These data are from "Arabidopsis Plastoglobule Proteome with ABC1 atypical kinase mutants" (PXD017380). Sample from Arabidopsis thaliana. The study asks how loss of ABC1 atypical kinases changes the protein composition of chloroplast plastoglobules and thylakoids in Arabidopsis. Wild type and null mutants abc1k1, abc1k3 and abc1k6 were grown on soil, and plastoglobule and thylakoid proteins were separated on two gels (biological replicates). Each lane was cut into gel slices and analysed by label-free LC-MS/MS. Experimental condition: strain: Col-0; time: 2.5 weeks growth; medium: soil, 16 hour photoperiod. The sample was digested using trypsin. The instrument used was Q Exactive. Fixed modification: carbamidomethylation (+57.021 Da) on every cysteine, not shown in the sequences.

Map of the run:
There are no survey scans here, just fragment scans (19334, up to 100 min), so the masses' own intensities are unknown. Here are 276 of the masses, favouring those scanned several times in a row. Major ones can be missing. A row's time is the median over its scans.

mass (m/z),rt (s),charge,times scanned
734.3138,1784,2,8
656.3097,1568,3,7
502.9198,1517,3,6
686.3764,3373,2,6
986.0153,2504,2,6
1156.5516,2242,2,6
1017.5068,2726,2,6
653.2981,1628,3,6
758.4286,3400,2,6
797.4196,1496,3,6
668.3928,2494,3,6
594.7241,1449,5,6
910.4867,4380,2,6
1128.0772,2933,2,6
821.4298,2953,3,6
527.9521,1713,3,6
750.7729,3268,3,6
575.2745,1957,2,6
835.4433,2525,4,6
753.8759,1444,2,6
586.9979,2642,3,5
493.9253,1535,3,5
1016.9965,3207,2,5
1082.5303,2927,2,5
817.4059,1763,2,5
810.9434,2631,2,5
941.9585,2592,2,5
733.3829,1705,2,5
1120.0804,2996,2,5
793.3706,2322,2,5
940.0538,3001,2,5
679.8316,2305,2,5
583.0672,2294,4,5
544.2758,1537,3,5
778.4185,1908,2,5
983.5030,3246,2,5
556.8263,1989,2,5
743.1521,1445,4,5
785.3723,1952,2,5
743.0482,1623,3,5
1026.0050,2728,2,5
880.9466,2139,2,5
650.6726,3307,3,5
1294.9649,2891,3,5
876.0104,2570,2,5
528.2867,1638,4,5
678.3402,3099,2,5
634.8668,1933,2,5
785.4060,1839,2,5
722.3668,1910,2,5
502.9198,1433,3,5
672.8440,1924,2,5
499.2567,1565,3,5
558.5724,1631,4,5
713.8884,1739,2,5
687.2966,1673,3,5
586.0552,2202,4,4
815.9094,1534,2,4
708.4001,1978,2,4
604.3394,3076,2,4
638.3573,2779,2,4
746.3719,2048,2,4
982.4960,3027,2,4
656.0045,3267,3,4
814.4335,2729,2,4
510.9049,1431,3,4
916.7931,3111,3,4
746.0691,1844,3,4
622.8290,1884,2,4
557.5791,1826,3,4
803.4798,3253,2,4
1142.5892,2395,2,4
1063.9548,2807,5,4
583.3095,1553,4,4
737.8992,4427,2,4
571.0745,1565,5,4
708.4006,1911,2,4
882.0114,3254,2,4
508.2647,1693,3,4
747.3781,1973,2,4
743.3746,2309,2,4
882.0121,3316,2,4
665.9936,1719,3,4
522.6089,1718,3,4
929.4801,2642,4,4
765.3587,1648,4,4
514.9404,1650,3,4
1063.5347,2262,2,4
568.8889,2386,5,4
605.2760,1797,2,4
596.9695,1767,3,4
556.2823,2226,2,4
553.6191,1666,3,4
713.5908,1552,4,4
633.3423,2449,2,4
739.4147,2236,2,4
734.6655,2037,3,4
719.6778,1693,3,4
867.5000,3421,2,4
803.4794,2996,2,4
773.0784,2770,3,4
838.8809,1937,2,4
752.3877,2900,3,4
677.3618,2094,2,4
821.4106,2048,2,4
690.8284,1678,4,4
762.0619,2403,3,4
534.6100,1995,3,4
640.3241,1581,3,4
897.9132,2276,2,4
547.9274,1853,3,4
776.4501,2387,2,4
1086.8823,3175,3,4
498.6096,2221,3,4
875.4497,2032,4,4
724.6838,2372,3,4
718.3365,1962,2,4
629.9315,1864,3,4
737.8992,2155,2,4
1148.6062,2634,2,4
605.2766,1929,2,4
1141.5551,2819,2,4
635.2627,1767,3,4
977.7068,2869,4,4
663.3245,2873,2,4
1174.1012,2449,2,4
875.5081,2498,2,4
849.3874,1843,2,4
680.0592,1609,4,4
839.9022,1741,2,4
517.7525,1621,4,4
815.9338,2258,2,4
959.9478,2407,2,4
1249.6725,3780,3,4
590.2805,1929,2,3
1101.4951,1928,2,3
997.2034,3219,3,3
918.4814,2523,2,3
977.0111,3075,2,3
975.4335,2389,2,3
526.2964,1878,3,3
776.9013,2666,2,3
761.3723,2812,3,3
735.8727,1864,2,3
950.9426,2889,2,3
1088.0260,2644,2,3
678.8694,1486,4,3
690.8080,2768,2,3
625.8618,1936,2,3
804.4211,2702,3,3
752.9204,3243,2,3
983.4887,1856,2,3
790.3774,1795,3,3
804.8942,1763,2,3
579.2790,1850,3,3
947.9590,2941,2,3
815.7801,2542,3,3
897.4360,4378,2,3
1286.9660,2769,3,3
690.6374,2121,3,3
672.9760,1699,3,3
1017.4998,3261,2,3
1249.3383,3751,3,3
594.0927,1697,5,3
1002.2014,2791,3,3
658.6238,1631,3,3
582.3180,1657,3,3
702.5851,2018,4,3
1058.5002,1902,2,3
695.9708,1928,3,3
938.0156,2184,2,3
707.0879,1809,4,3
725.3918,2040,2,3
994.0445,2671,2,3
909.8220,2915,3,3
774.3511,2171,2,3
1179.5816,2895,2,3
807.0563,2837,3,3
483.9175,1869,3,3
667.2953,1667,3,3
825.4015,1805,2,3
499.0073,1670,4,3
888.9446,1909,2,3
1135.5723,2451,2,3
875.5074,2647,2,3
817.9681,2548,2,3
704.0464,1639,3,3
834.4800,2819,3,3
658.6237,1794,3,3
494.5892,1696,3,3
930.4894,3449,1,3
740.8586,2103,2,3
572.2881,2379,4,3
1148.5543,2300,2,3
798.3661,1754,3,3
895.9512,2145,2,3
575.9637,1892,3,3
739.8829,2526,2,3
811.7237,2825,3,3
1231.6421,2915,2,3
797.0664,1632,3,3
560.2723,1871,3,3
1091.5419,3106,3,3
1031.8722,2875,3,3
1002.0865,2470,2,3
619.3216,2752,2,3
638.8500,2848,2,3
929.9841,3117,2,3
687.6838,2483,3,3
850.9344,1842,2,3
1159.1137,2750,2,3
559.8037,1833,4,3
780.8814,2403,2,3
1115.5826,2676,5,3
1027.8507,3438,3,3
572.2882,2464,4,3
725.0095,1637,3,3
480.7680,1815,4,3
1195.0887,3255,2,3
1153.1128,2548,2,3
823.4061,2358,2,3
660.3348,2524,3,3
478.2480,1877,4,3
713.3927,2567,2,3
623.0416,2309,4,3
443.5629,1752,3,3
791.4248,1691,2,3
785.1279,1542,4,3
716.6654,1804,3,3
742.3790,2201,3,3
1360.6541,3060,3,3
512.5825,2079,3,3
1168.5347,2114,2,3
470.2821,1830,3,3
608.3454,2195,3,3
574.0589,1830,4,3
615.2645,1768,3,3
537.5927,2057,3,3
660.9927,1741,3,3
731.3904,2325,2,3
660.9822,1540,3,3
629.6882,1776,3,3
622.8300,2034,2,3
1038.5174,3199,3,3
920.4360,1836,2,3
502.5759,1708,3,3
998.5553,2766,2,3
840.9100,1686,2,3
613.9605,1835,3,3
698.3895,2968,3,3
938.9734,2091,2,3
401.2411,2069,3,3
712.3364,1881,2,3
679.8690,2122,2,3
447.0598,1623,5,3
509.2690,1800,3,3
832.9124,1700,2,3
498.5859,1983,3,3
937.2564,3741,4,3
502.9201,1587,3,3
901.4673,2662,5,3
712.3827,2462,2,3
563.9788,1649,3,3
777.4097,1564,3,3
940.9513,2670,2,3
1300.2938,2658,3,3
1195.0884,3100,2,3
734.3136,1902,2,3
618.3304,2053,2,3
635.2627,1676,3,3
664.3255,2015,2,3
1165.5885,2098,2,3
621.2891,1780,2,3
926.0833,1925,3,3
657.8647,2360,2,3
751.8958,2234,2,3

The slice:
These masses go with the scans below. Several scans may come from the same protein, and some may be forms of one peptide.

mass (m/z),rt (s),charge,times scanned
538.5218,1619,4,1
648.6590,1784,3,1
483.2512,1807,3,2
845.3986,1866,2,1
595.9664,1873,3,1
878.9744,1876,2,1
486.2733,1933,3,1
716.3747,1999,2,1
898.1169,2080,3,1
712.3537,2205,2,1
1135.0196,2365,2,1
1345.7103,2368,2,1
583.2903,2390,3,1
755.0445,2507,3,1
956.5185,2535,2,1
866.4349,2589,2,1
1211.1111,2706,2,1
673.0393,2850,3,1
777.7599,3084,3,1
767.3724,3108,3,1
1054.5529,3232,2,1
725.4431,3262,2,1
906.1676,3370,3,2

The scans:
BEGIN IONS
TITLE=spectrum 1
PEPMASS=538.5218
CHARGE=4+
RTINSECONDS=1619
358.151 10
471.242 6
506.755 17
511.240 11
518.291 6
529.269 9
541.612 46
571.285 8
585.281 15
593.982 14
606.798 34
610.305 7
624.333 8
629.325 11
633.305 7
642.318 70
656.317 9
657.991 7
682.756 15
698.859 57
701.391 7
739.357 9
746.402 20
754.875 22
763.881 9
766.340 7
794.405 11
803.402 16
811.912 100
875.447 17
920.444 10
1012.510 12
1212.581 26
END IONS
Fragment assignments: 506.76: y8++ | 518.29: y4+ | 529.27: b5+ | 541.61: y14+++ | 571.29: y9++ | 606.80: y10++ | 633.31: y11-H2O++ | 642.32: y11++ | 698.86: y12++ | 746.40: y6+ | 754.88: y13-NH3++ | 803.40: y14-NH3++ | 811.91: y14++ | 875.45: y7+ | 1012.51: y8+ | 1212.58: y10+
Potential peptides:
#1 AQISEPELAAEHEEVKENK | 99%

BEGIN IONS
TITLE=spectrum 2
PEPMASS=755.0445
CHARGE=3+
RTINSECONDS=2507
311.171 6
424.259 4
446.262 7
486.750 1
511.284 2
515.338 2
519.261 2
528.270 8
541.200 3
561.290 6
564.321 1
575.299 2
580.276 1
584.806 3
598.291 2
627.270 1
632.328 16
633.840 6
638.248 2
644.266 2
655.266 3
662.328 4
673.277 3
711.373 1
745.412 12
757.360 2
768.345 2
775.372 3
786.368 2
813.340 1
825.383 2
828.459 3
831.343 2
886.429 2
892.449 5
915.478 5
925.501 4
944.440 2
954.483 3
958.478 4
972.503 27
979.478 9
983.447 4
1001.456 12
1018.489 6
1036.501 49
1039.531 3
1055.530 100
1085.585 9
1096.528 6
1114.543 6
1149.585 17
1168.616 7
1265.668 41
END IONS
Fragment assignments: 311.17: b4-H2O+ | 424.26: b5-H2O+ | 446.26: y4+ | 511.28: b6-H2O+ | 561.29: y5+ | 575.30: y11++ | 632.33: y6+ | 745.41: y7+ | 886.43: b10+ | 892.45: y8+ | 915.48: y9-CH4SO+ | 972.50: y10-CH4SO+ | 979.48: y9+ | 983.45: b11-H2O+ | 1001.46: b11+ | 1018.49: y10-H2O+ | 1036.50: y10+ | 1085.59: y11-CH4SO+ | 1114.54: b12+ | 1149.59: y11+
Potential peptides:
#1 AVASISAGNDDLIGSM(+15.99)IADAIDK | 99%

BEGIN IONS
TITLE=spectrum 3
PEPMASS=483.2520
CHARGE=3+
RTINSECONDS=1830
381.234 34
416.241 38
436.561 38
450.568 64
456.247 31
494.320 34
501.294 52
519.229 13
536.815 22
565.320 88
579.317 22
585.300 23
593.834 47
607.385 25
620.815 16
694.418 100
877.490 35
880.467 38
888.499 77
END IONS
Fragment assignments: 416.24: y7++ | 501.29: y9++ | 536.82: y10++ | 565.32: y11++ | 593.83: y12++ | 607.39: y5+ | 694.42: y6+ | 888.50: y8+
Potential peptides:
#1 NM(+15.99)GGALGHSLLAYK | 99%

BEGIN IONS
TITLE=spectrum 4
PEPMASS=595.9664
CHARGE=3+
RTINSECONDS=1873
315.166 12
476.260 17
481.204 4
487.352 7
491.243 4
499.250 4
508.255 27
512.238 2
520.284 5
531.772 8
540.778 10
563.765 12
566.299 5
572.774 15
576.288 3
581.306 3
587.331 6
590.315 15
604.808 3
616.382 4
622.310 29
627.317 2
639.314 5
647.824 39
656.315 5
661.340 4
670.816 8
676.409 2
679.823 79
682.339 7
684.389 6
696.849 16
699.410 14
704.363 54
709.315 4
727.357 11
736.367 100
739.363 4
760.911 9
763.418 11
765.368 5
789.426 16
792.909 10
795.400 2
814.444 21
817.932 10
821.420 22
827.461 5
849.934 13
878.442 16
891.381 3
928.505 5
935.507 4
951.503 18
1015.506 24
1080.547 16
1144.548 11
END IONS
Fragment assignments: 315.17: b4+ | 481.20: DVEH internal | 499.25: y8-H2O++ | 508.26: y8++ | 512.24: b10++ | 540.78: y9-CH4SO++ | 563.77: y9-H2O++ | 572.77: y9++ | 590.32: y10-CH4SO++ | 616.38: y5+ | 622.31: y10++ | 647.82: y11-CH4SO++ | 670.82: y11-H2O++ | 679.82: y11++ | 704.36: y12-CH4SO++ | 727.36: y12-H2O++ | 736.37: y12++ | 760.91: y13-CH4SO++ | 763.42: y6+ | 792.91: y13++ | 814.44: y7-CH4SO+ | 817.93: y15-CH4SO++ | 821.42: y14++ | 849.93: y15++ | 878.44: y7+ | 951.50: y8-CH4SO+ | 1015.51: y8+ | 1080.55: y9-CH4SO+ | 1144.55: y9+
Potential peptides:
#1 SGGLLDVEHDM(+15.99)EALKR | 99%

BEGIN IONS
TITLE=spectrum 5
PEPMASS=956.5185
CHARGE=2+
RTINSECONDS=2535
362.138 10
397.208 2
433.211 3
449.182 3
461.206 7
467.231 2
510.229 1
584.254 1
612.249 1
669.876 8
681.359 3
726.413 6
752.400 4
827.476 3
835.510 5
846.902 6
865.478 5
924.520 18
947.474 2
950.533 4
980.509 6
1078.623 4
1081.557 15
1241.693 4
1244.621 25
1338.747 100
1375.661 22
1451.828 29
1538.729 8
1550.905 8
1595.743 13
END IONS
Fragment assignments: 362.14: b3+ | 397.21: b4-CH4SO+ | 433.21: a4+ | 461.21: b4+ | 669.88: y11++ | 726.41: y12++ | 752.40: b13++ | 835.51: y7+ | 924.52: precursor-CH4SO++ | 950.53: y8+ | 1078.62: y9+ | 1241.69: y10+ | 1338.75: y11+ | 1451.83: y12+ | 1550.91: y13+
Potential peptides:
#1 DM(+15.99)VVLPYKDSLLLFSR | 99%
Another precursor seems to contribute: GYPGYMYTDLATIYER [z=2] - 681.36: y5+ | 865.48: y7+ | 980.51: y8+ | 1081.56: y9+ | 1244.62: y10+ | 1375.66: y11+ | 1538.73: y12+ | 1595.74: y13+

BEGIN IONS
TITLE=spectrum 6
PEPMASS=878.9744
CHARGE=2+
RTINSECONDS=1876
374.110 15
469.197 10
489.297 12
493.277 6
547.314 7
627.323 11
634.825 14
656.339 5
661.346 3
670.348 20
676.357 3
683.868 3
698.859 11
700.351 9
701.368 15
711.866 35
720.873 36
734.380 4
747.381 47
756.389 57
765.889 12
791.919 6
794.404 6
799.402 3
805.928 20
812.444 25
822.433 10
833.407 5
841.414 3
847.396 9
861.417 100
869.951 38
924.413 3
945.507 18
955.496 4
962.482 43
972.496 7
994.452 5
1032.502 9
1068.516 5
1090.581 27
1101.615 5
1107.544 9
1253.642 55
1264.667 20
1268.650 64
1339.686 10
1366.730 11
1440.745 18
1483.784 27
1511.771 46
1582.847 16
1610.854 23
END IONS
Fragment assignments: 489.30: y5+ | 493.28: b4+ | 634.83: b10++ | 656.34: b5+ | 661.35: b11-H2O++ | 670.35: b11++ | 701.37: y12++ | 711.87: b12-H2O++ | 720.87: b12++ | 734.38: y7-NH3+ | 747.38: b13-H2O++ | 756.39: b13++ | 765.89: y13++ | 805.93: b14++ | 812.44: b6+ | 822.43: y14++ | 945.51: y9+ | 1101.62: y10+ | 1264.67: y11+ | 1268.65: b10+ | 1339.69: b11+ | 1440.75: b12+ | 1483.78: a13+ | 1511.77: b13+ | 1582.85: a14+ | 1610.85: b14+
Potential peptides:
#1 ILEHYRPPFDATAVK | 99%

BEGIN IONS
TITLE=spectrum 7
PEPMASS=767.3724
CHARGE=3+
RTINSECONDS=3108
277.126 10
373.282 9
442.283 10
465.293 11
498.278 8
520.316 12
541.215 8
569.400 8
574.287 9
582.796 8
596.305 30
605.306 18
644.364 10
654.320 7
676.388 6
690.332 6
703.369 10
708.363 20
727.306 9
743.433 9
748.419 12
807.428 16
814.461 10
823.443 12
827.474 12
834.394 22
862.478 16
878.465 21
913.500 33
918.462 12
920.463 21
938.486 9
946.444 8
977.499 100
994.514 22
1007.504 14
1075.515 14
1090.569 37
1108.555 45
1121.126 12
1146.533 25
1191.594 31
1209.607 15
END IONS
Fragment assignments: 644.36: y6-CH4SO+ | 708.36: y6+ | 743.43: y7-CH4SO+ | 807.43: y7+ | 814.46: y8-CH4SO+ | 878.47: y8+ | 918.46: a9+ | 946.44: b9+ | 1007.50: y9+ | 1075.52: b10+ | 1146.53: b11+
Potential peptides:
#1 GVTVAM(+15.99)ELEEAFEAVDSM(+15.99)LVK | 90%
Another precursor seems to contribute: IITHPNFNGNTLDNDIM(+15.99)LIK [z=3] - 373.28: y3+ | 520.32: y4+ | 823.44: b7+ | 977.50: y8+ | 994.51: b9+ | 1108.56: b10+ | 1209.61: b11+

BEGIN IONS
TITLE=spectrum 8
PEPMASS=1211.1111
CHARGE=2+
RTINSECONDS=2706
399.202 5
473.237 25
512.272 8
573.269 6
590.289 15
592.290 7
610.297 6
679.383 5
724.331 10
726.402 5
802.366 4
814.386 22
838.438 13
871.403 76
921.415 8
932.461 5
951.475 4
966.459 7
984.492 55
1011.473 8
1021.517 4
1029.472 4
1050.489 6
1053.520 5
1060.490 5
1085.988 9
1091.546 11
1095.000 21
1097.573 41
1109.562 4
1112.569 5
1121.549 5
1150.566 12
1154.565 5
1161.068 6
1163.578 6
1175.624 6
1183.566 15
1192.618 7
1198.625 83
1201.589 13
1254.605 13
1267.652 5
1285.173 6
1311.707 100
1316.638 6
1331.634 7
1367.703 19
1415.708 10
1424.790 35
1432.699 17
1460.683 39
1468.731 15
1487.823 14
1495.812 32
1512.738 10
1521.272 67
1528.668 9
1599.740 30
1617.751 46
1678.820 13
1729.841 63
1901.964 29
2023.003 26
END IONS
Fragment assignments: -
Potential peptides: not identified

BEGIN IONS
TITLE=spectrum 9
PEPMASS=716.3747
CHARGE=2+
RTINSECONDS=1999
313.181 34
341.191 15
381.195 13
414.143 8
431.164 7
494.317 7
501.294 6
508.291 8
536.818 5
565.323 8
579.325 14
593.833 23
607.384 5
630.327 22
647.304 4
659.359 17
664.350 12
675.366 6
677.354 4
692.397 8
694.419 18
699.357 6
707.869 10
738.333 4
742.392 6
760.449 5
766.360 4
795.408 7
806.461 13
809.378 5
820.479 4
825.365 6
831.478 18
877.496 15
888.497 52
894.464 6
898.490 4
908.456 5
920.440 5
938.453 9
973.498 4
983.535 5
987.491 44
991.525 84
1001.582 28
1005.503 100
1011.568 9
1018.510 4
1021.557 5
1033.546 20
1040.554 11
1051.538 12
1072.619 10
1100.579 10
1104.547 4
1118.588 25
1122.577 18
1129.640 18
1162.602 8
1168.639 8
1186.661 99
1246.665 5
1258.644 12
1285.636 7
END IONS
Relative to scan 3, this peptide measures about 16.00 Da lighter. Shared peaks include that scan's y5+, y6+, y8+, y9++, y10++, y11++ and y12++.
Fragment assignments: 414.14: b5-NH3+ | 501.29: y9++ | 536.82: y10++ | 565.32: y11++ | 593.83: y12++ | 607.38: y5+ | 659.36: y13++ | 694.42: y6+ | 707.87: precursor-NH3++ | 738.33: b8+ | 825.37: b9+ | 831.48: y7+ | 888.50: y8+ | 920.44: b10-H2O+ | 938.45: b10+ | 1001.58: y9+ | 1051.54: b11+ | 1072.62: y10+ | 1122.58: b12+ | 1129.64: y11+ | 1168.64: y12-H2O+ | 1186.66: y12+ | 1285.64: b13+
Potential peptides:
#1 NMGGALGHSLLAYK | 99%

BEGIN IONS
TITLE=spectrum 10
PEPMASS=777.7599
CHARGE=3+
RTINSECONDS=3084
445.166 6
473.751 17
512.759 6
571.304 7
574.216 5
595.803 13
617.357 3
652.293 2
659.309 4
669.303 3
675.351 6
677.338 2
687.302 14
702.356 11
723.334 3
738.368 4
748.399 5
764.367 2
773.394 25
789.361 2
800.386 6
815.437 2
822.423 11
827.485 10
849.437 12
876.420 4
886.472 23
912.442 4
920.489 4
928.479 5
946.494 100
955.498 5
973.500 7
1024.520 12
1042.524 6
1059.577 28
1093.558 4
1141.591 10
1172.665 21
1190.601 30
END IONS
Fragment assignments: 473.75: y8++ | 574.22: PTMDE internal | 617.36: y5+ | 687.30: PTMDEL internal | 702.36: b6+ | 748.40: y6+ | 773.39: b7+ | 849.44: y7+ | 886.47: b8+ | 928.48: y8-H2O+ | 946.49: y8+ | 955.50: b9-H2O+ | 973.50: b9+ | 1042.52: b10-H2O+ | 1059.58: y9+ | 1141.59: b11-H2O+ | 1172.67: y10+
Potential peptides:
#1 ALM(+15.99)LQEALSSVILPTMDELIK | 99%

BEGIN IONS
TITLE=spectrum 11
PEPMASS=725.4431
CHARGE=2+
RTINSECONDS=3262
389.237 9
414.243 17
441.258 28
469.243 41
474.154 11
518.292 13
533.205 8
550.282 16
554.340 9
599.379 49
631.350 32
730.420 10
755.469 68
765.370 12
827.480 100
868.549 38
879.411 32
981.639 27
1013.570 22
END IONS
Fragment assignments: 389.24: y3+ | 469.24: b4+ | 599.38: y5+ | 755.47: y7+ | 868.55: y8+ | 981.64: y9+
Potential peptides:
#1 (-17.03)-QLPFLLGVPILEK | 90%

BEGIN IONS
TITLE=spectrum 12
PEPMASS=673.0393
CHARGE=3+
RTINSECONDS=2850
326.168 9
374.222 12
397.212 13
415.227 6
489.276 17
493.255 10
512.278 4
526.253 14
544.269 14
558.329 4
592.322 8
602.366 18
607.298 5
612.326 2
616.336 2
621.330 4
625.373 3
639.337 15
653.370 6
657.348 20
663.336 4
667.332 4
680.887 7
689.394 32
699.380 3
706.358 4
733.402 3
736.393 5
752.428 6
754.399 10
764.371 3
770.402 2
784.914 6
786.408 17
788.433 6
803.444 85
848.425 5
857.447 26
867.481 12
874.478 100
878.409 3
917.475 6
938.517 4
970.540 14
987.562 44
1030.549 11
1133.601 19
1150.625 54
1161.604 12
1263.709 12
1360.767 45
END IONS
Fragment assignments: 326.17: b3-H2O+ | 397.21: b4-H2O+ | 415.23: b4+ | 489.28: y4+ | 526.25: b5-H2O+ | 544.27: b5+ | 558.33: PIYLA internal | 602.37: y5+ | 639.34: b6-H2O+ | 657.35: b6+ | 680.89: y12++ | 689.39: y6+ | 736.39: b7-H2O+ | 754.40: b7+ | 786.41: y7-NH3+ | 803.44: y7+ | 857.45: y8-NH3+ | 867.48: b8+ | 874.48: y8+ | 970.54: y9-NH3+ | 987.56: y9+ | 1030.55: b9+ | 1133.60: y10-NH3+ | 1150.63: y10+ | 1263.71: y11+ | 1360.77: y12+
Potential peptides:
#1 EITAELPIYLANSLNSLR | 99%

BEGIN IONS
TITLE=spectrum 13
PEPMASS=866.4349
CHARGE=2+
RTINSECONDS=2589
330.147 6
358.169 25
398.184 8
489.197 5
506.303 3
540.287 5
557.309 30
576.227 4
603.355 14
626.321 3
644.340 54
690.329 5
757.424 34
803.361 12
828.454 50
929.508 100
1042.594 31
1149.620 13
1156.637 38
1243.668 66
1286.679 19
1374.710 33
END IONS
Fragment assignments: 557.31: y5+ | 644.34: y6+ | 757.42: y7+ | 803.36: b7+ | 828.45: y8+ | 929.51: y9+ | 1042.59: y10+ | 1156.64: y11+ | 1243.67: y12+ | 1374.71: y13+
Potential peptides:
#1 DLEMSNLTALSPLDGR | 99%

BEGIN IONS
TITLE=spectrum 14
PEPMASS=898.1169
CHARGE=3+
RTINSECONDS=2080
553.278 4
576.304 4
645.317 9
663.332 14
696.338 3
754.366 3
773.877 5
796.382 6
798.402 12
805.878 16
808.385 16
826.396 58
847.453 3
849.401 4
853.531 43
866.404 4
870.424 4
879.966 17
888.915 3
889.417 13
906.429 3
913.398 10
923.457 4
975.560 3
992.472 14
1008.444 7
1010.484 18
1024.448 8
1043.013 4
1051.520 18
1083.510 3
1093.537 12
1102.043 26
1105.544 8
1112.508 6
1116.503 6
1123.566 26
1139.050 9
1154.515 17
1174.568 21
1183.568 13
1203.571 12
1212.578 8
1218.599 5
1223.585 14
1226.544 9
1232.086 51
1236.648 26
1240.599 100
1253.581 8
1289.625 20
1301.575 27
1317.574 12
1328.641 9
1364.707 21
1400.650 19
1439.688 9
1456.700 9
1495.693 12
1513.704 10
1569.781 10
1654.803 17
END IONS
Fragment assignments: -
Potential peptides: no peptide assigned

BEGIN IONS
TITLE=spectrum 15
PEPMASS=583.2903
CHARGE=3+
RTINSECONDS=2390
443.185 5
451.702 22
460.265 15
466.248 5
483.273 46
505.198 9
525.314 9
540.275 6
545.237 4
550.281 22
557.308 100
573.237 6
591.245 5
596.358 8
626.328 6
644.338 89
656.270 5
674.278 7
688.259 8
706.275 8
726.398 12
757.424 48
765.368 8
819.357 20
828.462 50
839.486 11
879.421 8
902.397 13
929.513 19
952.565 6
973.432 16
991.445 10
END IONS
Compared with scan 13, the neutral mass is about 15.99 Da heavier. Shared peaks include that scan's y5+, y6+, y7+, y8+ and y9+. Moved by the same mass: that scan's b7+ to 819.36.
Fragment assignments: 505.20: b4+ | 540.28: y5-NH3+ | 557.31: y5+ | 626.33: y6-H2O+ | 644.34: y6+ | 688.26: b6-H2O+ | 706.28: b6+ | 757.42: y7+ | 819.36: b7+ | 828.46: y8+ | 902.40: b8-H2O+ | 929.51: y9+ | 973.43: b9-H2O+ | 991.45: b9+
Potential peptides:
#1 DLEM(+15.99)SNLTALSPLDGR | 90%

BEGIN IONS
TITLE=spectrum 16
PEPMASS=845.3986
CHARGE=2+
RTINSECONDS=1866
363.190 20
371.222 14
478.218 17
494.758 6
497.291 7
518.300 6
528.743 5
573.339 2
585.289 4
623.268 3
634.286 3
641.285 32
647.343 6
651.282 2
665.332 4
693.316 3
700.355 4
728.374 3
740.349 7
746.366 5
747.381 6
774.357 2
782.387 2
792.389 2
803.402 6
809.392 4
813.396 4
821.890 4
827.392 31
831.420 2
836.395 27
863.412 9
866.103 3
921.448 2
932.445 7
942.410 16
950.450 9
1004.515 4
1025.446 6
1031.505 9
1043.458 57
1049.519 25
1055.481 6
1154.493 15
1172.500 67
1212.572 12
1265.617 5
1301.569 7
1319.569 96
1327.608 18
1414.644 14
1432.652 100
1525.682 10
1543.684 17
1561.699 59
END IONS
Fragment assignments: 363.19: y3+ | 478.22: y4+ | 518.30: b4+ | 623.27: y5-H2O+ | 641.29: y5+ | 647.34: b5+ | 651.28: y11-H2O++ | 740.35: y6+ | 836.40: precursor-H2O++ | 863.41: b7+ | 932.45: b8-H2O+ | 942.41: y8+ | 950.45: b8+ | 1025.45: y9-H2O+ | 1031.51: b9-H2O+ | 1043.46: y9+ | 1049.52: b9+ | 1154.49: y10-H2O+ | 1172.50: y10+ | 1301.57: y11-H2O+ | 1319.57: y11+ | 1327.61: b11+ | 1414.64: b12+ | 1432.65: y12+ | 1525.68: b13-H2O+ | 1543.68: b13+ | 1561.70: y13+
Potential peptides:
#1 KELFETDSVYDSEK | 99%

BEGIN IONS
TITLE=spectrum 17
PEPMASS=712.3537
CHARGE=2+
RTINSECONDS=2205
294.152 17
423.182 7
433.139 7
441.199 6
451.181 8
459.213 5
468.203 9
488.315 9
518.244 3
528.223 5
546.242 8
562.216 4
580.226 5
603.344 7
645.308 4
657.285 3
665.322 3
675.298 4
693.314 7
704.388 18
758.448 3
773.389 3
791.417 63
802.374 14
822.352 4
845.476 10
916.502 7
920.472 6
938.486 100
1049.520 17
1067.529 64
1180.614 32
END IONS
Fragment assignments: 451.18: FSTD internal | 459.21: TDEL internal | 704.39: y6+ | 791.42: y7+ | 920.47: y8-H2O+ | 938.49: y8+ | 1049.52: y9-H2O+ | 1067.53: y9+ | 1180.61: y10+
Potential peptides:
#1 ENLEFSTDELVK | 99%

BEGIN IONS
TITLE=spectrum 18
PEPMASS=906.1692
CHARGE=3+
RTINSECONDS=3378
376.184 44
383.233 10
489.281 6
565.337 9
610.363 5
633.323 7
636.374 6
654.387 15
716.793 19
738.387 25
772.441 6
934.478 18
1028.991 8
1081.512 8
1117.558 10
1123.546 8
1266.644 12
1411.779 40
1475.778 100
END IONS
Fragment assignments: 376.18: b3+ | 738.39: y14++ | 934.48: y9+ | 1081.51: y10+ | 1411.78: y14-CH4SO+ | 1475.78: y14+
Potential peptides:
#1 DLFLPSVVSLAVPLALM(+15.99)SLTSEVNGK | 60%

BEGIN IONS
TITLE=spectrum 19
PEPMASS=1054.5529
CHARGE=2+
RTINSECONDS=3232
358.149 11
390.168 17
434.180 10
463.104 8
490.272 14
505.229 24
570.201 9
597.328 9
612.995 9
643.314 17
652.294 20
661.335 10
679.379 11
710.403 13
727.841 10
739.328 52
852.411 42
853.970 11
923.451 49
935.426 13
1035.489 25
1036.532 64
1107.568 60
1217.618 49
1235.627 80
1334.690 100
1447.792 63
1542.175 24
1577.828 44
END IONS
Fragment assignments: 390.17: LM(+15.99)E internal | 505.23: y5+ | 597.33: b6-CH4SO+ | 643.31: b6-H2O+ | 652.29: y6+ | 739.33: y7+ | 852.41: y8+ | 923.45: y9+ | 1036.53: y10+ | 1107.57: y11+ | 1217.62: y12-H2O+ | 1235.63: y12+ | 1334.69: y13+ | 1447.79: y14+
Potential peptides:
#1 IGTLM(+15.99)ELVQALALSFADDGK | 99%

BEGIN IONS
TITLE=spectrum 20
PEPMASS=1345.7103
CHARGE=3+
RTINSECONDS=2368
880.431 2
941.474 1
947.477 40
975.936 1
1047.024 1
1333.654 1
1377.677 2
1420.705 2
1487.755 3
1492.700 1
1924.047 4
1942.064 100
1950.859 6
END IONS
Fragment assignments: -
Potential peptides: unassigned

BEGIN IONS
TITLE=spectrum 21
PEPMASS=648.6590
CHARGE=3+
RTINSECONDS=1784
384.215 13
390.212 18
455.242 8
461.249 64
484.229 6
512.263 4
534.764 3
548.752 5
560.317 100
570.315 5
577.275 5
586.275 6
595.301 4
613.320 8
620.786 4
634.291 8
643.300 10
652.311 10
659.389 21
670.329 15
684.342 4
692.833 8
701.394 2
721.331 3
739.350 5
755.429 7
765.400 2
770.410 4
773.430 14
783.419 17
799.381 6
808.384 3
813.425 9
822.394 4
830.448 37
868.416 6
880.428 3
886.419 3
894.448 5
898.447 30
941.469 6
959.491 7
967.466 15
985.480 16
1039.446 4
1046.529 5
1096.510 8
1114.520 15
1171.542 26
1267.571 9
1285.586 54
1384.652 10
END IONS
Fragment assignments: 390.21: y4+ | 455.24: b4+ | 461.25: y5+ | 512.26: b5+ | 560.32: y6+ | 577.28: b12-H2O++ | 586.28: b12++ | 595.30: b6-H2O+ | 634.29: b13-H2O++ | 643.30: b13++ | 659.39: y7+ | 670.33: b7+ | 692.83: b14++ | 755.43: a8+ | 765.40: b8-H2O+ | 773.43: y8+ | 783.42: b8+ | 813.43: y9-NH3+ | 830.45: y9+ | 880.43: b9-H2O+ | 898.45: b9+ | 959.49: y10+ | 967.47: b10-H2O+ | 985.48: b10+ | 1046.53: y11+ | 1096.51: b11-H2O+ | 1114.52: b11+ | 1171.54: b12+ | 1267.57: b13-H2O+ | 1285.59: b13+ | 1384.65: b14+
Potential peptides:
#1 VFHAGTGLDSEGNVVATGGR | 99%

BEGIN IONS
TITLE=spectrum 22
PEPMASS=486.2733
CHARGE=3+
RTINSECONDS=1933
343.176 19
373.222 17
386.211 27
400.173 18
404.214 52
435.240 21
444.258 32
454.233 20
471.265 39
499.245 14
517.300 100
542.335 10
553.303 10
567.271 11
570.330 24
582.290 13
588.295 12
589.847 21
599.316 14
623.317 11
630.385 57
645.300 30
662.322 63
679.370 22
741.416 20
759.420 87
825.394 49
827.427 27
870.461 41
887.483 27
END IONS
Fragment assignments: 404.21: y4+ | 435.24: y8-H2O++ | 454.23: b4-NH3+ | 517.30: y5+ | 553.30: b5-NH3+ | 570.33: b5+ | 630.39: y6+ | 679.37: y12++ | 741.42: y7-H2O+ | 759.42: y7+ | 827.43: b7+ | 870.46: y8-NH3+ | 887.48: y8+
Potential peptides:
#1 VKDQVQEILEGAK | 99%

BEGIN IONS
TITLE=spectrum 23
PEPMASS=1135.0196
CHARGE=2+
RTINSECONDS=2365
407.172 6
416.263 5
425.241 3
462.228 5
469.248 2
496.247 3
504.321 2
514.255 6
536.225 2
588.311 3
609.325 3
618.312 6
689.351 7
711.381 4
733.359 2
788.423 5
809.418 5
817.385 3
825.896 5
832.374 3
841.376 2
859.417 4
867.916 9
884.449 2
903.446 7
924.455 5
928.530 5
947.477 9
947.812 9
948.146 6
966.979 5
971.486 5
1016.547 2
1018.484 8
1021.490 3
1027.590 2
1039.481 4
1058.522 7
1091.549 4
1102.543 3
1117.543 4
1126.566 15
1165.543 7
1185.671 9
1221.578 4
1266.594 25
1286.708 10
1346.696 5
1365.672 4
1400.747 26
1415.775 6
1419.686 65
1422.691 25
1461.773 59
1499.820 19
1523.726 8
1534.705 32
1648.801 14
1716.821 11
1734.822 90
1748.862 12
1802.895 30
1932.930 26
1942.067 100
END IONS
Fragment assignments: 496.25: y4+ | 514.26: PSTID internal | 609.33: y5+ | 884.45: y7+ | 966.98: y17++ | 971.49: y8+ | 1058.52: y9+ | 1221.58: y10+ | 1419.69: y12+ | 1534.71: y13+ | 1748.86: y15+ | 1932.93: y17+
Potential peptides:
#1 TSM(+15.99)PSTIDPTYSSFQIDSFK at M+1 | 90%

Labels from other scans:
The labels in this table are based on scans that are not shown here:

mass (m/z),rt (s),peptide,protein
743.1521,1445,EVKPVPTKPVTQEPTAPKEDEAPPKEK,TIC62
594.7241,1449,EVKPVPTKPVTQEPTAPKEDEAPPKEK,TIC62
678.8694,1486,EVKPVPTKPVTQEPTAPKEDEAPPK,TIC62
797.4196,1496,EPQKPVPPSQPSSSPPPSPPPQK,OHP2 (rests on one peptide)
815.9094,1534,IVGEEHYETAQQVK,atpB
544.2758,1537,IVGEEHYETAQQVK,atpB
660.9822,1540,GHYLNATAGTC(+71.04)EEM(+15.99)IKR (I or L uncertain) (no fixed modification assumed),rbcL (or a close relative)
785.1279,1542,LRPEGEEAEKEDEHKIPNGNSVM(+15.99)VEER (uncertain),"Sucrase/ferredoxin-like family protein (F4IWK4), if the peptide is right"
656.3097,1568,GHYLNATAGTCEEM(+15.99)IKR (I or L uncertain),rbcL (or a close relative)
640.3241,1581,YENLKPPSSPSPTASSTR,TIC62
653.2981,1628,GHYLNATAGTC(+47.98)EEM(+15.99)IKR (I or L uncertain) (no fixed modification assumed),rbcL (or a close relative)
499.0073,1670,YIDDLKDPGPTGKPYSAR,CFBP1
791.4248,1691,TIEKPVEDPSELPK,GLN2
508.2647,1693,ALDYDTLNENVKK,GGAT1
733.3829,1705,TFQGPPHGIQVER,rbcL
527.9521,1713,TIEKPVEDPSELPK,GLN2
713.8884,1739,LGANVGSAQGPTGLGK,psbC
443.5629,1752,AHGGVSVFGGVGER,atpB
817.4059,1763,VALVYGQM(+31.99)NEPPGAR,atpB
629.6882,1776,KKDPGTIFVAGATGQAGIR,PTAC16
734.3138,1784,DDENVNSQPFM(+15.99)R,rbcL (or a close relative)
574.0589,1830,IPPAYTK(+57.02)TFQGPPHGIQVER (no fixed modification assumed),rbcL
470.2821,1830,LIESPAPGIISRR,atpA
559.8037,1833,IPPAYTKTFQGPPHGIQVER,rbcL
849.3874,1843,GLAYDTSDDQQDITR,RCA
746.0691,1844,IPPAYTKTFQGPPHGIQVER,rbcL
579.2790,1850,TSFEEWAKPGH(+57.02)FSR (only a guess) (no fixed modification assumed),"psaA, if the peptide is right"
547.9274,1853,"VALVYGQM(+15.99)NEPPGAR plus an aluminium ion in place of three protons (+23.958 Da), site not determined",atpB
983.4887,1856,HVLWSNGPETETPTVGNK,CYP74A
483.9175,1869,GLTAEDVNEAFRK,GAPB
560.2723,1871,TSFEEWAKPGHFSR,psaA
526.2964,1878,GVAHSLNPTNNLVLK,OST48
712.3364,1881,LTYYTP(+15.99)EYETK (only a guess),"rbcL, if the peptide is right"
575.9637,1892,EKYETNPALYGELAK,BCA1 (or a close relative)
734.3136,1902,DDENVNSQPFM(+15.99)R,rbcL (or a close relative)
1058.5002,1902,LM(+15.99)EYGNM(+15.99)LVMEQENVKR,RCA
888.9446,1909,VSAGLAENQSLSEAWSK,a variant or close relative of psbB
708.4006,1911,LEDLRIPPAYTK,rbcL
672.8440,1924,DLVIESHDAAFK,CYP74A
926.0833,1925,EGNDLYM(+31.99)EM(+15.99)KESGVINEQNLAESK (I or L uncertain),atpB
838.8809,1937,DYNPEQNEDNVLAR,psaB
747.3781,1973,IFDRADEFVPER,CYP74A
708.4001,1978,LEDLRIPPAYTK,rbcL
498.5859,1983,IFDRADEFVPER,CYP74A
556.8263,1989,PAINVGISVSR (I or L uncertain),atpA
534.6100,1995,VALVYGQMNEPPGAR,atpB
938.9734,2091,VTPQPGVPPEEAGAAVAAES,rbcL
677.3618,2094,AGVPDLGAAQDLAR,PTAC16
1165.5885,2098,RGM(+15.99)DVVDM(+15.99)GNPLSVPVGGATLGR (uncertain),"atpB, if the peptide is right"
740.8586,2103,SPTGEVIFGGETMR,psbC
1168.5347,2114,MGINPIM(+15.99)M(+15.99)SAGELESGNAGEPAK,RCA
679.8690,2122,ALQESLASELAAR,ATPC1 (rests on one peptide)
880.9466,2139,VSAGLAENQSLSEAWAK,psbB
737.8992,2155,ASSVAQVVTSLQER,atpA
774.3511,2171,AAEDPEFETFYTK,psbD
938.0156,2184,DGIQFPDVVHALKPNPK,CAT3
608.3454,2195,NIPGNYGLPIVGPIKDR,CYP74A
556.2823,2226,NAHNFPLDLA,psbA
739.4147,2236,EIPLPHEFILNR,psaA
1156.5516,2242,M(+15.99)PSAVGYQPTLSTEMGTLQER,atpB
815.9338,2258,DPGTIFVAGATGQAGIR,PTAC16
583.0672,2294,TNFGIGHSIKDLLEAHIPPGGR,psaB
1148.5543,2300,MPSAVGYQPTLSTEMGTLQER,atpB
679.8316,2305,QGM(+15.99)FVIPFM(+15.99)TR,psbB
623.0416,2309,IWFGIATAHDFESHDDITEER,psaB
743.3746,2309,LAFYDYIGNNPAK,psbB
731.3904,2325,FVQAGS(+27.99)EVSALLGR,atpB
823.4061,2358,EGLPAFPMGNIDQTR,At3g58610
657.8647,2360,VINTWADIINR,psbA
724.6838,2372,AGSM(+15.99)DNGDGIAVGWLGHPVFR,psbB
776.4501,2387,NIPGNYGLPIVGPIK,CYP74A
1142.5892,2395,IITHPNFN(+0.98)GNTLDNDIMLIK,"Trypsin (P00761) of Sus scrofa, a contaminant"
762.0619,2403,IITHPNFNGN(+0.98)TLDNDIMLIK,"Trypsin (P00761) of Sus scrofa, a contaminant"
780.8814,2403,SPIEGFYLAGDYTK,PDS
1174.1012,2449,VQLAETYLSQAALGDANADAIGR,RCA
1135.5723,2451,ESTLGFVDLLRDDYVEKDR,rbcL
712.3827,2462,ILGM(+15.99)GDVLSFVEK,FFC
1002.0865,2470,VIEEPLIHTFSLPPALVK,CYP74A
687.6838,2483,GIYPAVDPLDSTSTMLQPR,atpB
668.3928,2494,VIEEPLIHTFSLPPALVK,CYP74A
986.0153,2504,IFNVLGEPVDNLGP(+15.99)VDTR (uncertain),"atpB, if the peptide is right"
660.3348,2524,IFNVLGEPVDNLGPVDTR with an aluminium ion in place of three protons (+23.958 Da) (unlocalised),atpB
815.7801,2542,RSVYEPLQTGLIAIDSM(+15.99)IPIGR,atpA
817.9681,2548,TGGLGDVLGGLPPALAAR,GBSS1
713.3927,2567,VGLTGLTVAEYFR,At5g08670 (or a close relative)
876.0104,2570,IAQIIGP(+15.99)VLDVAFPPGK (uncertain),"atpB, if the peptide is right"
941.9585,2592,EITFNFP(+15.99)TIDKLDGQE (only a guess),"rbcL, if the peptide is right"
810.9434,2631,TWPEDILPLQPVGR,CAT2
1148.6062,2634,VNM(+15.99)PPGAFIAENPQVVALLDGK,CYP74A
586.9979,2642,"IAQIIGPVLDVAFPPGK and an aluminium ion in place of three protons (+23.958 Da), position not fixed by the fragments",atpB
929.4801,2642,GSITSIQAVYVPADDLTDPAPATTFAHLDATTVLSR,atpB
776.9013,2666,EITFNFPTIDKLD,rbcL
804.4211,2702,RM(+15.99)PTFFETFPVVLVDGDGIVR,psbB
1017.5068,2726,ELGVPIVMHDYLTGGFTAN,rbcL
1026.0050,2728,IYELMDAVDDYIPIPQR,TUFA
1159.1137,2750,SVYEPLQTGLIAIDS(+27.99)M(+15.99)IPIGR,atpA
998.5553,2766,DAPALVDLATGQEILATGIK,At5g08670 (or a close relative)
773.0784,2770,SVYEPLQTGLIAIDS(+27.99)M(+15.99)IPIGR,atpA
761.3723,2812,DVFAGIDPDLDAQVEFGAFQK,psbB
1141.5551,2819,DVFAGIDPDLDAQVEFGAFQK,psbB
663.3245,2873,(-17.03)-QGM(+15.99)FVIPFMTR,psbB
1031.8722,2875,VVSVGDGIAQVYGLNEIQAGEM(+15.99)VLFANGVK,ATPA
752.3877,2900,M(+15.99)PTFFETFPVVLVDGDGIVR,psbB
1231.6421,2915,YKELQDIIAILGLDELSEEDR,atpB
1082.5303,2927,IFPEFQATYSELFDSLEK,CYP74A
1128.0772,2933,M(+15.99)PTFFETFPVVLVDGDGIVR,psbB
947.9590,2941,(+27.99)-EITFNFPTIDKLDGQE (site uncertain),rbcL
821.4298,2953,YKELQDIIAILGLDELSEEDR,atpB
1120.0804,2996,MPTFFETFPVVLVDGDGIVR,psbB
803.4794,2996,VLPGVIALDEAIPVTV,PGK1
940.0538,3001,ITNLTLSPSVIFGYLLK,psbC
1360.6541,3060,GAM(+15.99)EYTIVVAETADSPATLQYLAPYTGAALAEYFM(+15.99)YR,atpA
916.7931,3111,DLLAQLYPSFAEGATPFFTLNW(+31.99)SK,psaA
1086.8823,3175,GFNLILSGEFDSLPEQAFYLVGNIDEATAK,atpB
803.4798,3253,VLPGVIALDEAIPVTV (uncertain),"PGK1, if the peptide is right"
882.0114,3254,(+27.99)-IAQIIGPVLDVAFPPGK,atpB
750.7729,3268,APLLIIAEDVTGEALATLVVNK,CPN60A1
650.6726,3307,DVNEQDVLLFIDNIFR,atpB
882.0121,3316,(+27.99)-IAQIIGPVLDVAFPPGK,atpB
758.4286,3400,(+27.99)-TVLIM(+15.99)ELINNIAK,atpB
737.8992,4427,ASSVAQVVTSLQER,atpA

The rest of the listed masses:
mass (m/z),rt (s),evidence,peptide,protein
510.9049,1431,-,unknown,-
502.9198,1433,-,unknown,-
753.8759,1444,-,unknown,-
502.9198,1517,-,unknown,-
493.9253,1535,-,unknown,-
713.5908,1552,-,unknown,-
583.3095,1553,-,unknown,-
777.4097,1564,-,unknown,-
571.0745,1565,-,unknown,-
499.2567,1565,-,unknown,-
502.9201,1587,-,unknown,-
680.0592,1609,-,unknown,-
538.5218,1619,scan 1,AQISEPELAAEHEEVKENK,COR47
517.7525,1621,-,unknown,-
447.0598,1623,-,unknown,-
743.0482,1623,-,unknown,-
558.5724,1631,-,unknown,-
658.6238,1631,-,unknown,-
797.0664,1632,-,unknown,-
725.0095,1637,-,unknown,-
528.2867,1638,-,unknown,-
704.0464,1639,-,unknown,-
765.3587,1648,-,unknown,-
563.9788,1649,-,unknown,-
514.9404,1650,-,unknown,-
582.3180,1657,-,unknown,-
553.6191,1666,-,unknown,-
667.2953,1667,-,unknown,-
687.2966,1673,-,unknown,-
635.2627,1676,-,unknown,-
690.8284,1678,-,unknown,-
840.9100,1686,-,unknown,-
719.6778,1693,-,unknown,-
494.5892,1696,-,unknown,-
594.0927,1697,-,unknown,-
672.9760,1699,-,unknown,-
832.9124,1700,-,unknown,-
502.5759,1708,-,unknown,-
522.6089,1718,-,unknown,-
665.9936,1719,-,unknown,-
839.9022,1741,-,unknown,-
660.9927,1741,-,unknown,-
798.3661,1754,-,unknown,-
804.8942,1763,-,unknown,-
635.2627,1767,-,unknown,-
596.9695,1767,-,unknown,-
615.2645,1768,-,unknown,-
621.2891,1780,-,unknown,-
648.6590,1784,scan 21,VFHAGTGLDSEGNVVATGGR,PUR2
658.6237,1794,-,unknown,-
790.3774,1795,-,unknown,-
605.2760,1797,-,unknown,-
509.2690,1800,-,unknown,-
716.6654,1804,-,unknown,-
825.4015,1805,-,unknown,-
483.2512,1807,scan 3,NM(+15.99)GGALGHSLLAYK,Adenylosuccinate lyase (Q8RY94)
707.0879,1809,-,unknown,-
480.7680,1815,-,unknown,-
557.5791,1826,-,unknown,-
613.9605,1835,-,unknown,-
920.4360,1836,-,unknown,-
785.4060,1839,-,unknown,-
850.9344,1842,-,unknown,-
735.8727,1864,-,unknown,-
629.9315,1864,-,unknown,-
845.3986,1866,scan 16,KELFETDSVYDSEK,CPN60A1
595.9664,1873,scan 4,SGGLLDVEHDM(+15.99)EALKR,TS1
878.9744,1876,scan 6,ILEHYRPPFDATAVK,GATA
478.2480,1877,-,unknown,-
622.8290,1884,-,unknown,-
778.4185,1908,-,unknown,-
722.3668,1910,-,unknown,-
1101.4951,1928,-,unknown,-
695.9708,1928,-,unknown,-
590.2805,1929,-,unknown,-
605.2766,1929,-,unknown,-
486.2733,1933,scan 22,VKDQVQEILEGAK,TIG
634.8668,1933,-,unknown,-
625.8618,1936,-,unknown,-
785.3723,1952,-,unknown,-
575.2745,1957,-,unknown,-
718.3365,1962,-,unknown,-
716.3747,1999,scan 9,NMGGALGHSLLAYK,Adenylosuccinate lyase (Q8RY94)
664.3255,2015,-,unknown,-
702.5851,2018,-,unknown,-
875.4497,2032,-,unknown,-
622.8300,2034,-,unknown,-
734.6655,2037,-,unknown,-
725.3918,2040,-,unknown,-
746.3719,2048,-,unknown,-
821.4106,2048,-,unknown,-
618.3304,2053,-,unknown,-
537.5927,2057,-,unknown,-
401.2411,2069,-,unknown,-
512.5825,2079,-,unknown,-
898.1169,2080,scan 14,unknown,-
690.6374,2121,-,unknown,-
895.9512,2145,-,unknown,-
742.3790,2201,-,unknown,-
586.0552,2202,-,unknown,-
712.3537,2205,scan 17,ENLEFSTDELVK,TIG
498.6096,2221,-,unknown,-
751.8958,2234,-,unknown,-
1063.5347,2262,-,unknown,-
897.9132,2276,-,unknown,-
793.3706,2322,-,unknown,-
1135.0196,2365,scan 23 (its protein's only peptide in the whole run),TSM(+15.99)PSTIDPTYSSFQIDSFK at M+1,EGY1 (rests on one peptide)
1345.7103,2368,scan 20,unknown,-
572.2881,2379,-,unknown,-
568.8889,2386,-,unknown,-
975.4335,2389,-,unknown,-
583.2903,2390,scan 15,DLEM(+15.99)SNLTALSPLDGR,Adenylosuccinate lyase (Q8RY94)
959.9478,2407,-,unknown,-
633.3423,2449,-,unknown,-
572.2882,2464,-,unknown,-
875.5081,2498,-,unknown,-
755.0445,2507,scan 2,AVASISAGNDDLIGSM(+15.99)IADAIDK,CPN60A1
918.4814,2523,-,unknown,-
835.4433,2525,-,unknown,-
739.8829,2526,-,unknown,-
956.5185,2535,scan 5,DM(+15.99)VVLPYKDSLLLFSR,PGI1
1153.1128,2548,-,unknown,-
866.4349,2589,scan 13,DLEMSNLTALSPLDGR,Adenylosuccinate lyase (Q8RY94)
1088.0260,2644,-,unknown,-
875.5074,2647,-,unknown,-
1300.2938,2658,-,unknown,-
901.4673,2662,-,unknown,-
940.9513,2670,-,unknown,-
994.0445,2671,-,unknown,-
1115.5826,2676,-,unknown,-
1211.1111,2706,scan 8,unknown,-
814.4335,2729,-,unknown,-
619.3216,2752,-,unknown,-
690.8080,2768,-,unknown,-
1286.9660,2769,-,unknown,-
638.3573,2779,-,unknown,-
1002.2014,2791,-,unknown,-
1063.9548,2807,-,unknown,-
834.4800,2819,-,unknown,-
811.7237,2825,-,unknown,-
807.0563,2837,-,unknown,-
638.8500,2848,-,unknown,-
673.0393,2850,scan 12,EITAELPIYLANSLNSLR,TS1
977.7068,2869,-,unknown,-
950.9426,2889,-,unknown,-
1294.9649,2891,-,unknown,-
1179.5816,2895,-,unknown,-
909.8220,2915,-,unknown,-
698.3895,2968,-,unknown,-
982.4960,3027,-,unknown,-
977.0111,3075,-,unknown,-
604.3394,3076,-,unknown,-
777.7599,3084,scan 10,ALM(+15.99)LQEALSSVILPTMDELIK,Adenylosuccinate lyase (Q8RY94)
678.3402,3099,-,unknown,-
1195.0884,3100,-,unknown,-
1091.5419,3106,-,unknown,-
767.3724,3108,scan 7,GVTVAM(+15.99)ELEEAFEAVDSM(+15.99)LVK,PUR2
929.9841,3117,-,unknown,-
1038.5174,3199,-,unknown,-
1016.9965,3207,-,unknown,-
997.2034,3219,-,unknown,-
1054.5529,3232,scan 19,IGTLM(+15.99)ELVQALALSFADDGK,At5g35170
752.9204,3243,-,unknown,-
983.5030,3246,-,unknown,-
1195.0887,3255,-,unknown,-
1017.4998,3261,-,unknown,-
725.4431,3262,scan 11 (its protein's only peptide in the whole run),(-17.03)-QLPFLLGVPILEK,DUF676 domain-containing protein (A0A384LQC8) (rests on one peptide)
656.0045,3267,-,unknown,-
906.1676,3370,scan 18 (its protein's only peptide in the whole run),DLFLPSVVSLAVPLALM(+15.99)SLTSEVNGK (uncertain),"NHD1, if the peptide is right (rests on one peptide)"
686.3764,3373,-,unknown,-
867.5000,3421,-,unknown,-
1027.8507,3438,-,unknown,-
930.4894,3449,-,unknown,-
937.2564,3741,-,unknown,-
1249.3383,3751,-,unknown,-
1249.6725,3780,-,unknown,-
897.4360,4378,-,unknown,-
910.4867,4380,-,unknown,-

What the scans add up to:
- Scans 2 and 16: 2 peptides of Chaperonin 60 subunit alpha 1, chloroplastic (CPN60A1, P21238). These scans cover residues 190-212 and 395-408 of its 586 residues.
- Scans 3, 9, 10, 13 and 15: 3 peptides of Adenylosuccinate lyase (At4g18440, Q8RY94). These scans cover residues 73-88, 205-225 and 418-431 of its 536 residues.
- Scans 4 and 12: 2 peptides of Threonine synthase 1, chloroplastic (TS1, Q9S7B5). These scans cover residues 107-122 and 290-307 of its 526 residues.
- Scans 7 and 21: 2 peptides of Phosphoribosylamine--glycine ligase, chloroplastic (PUR2, P52420). These scans cover residues 249-269 and 462-481 of its 532 residues.
- Scans 17 and 22: 2 peptides of Trigger factor-like protein TIG, Chloroplastic (TIG, Q8S9L5). These scans cover residues 487-498 and 519-531 of its 547 residues.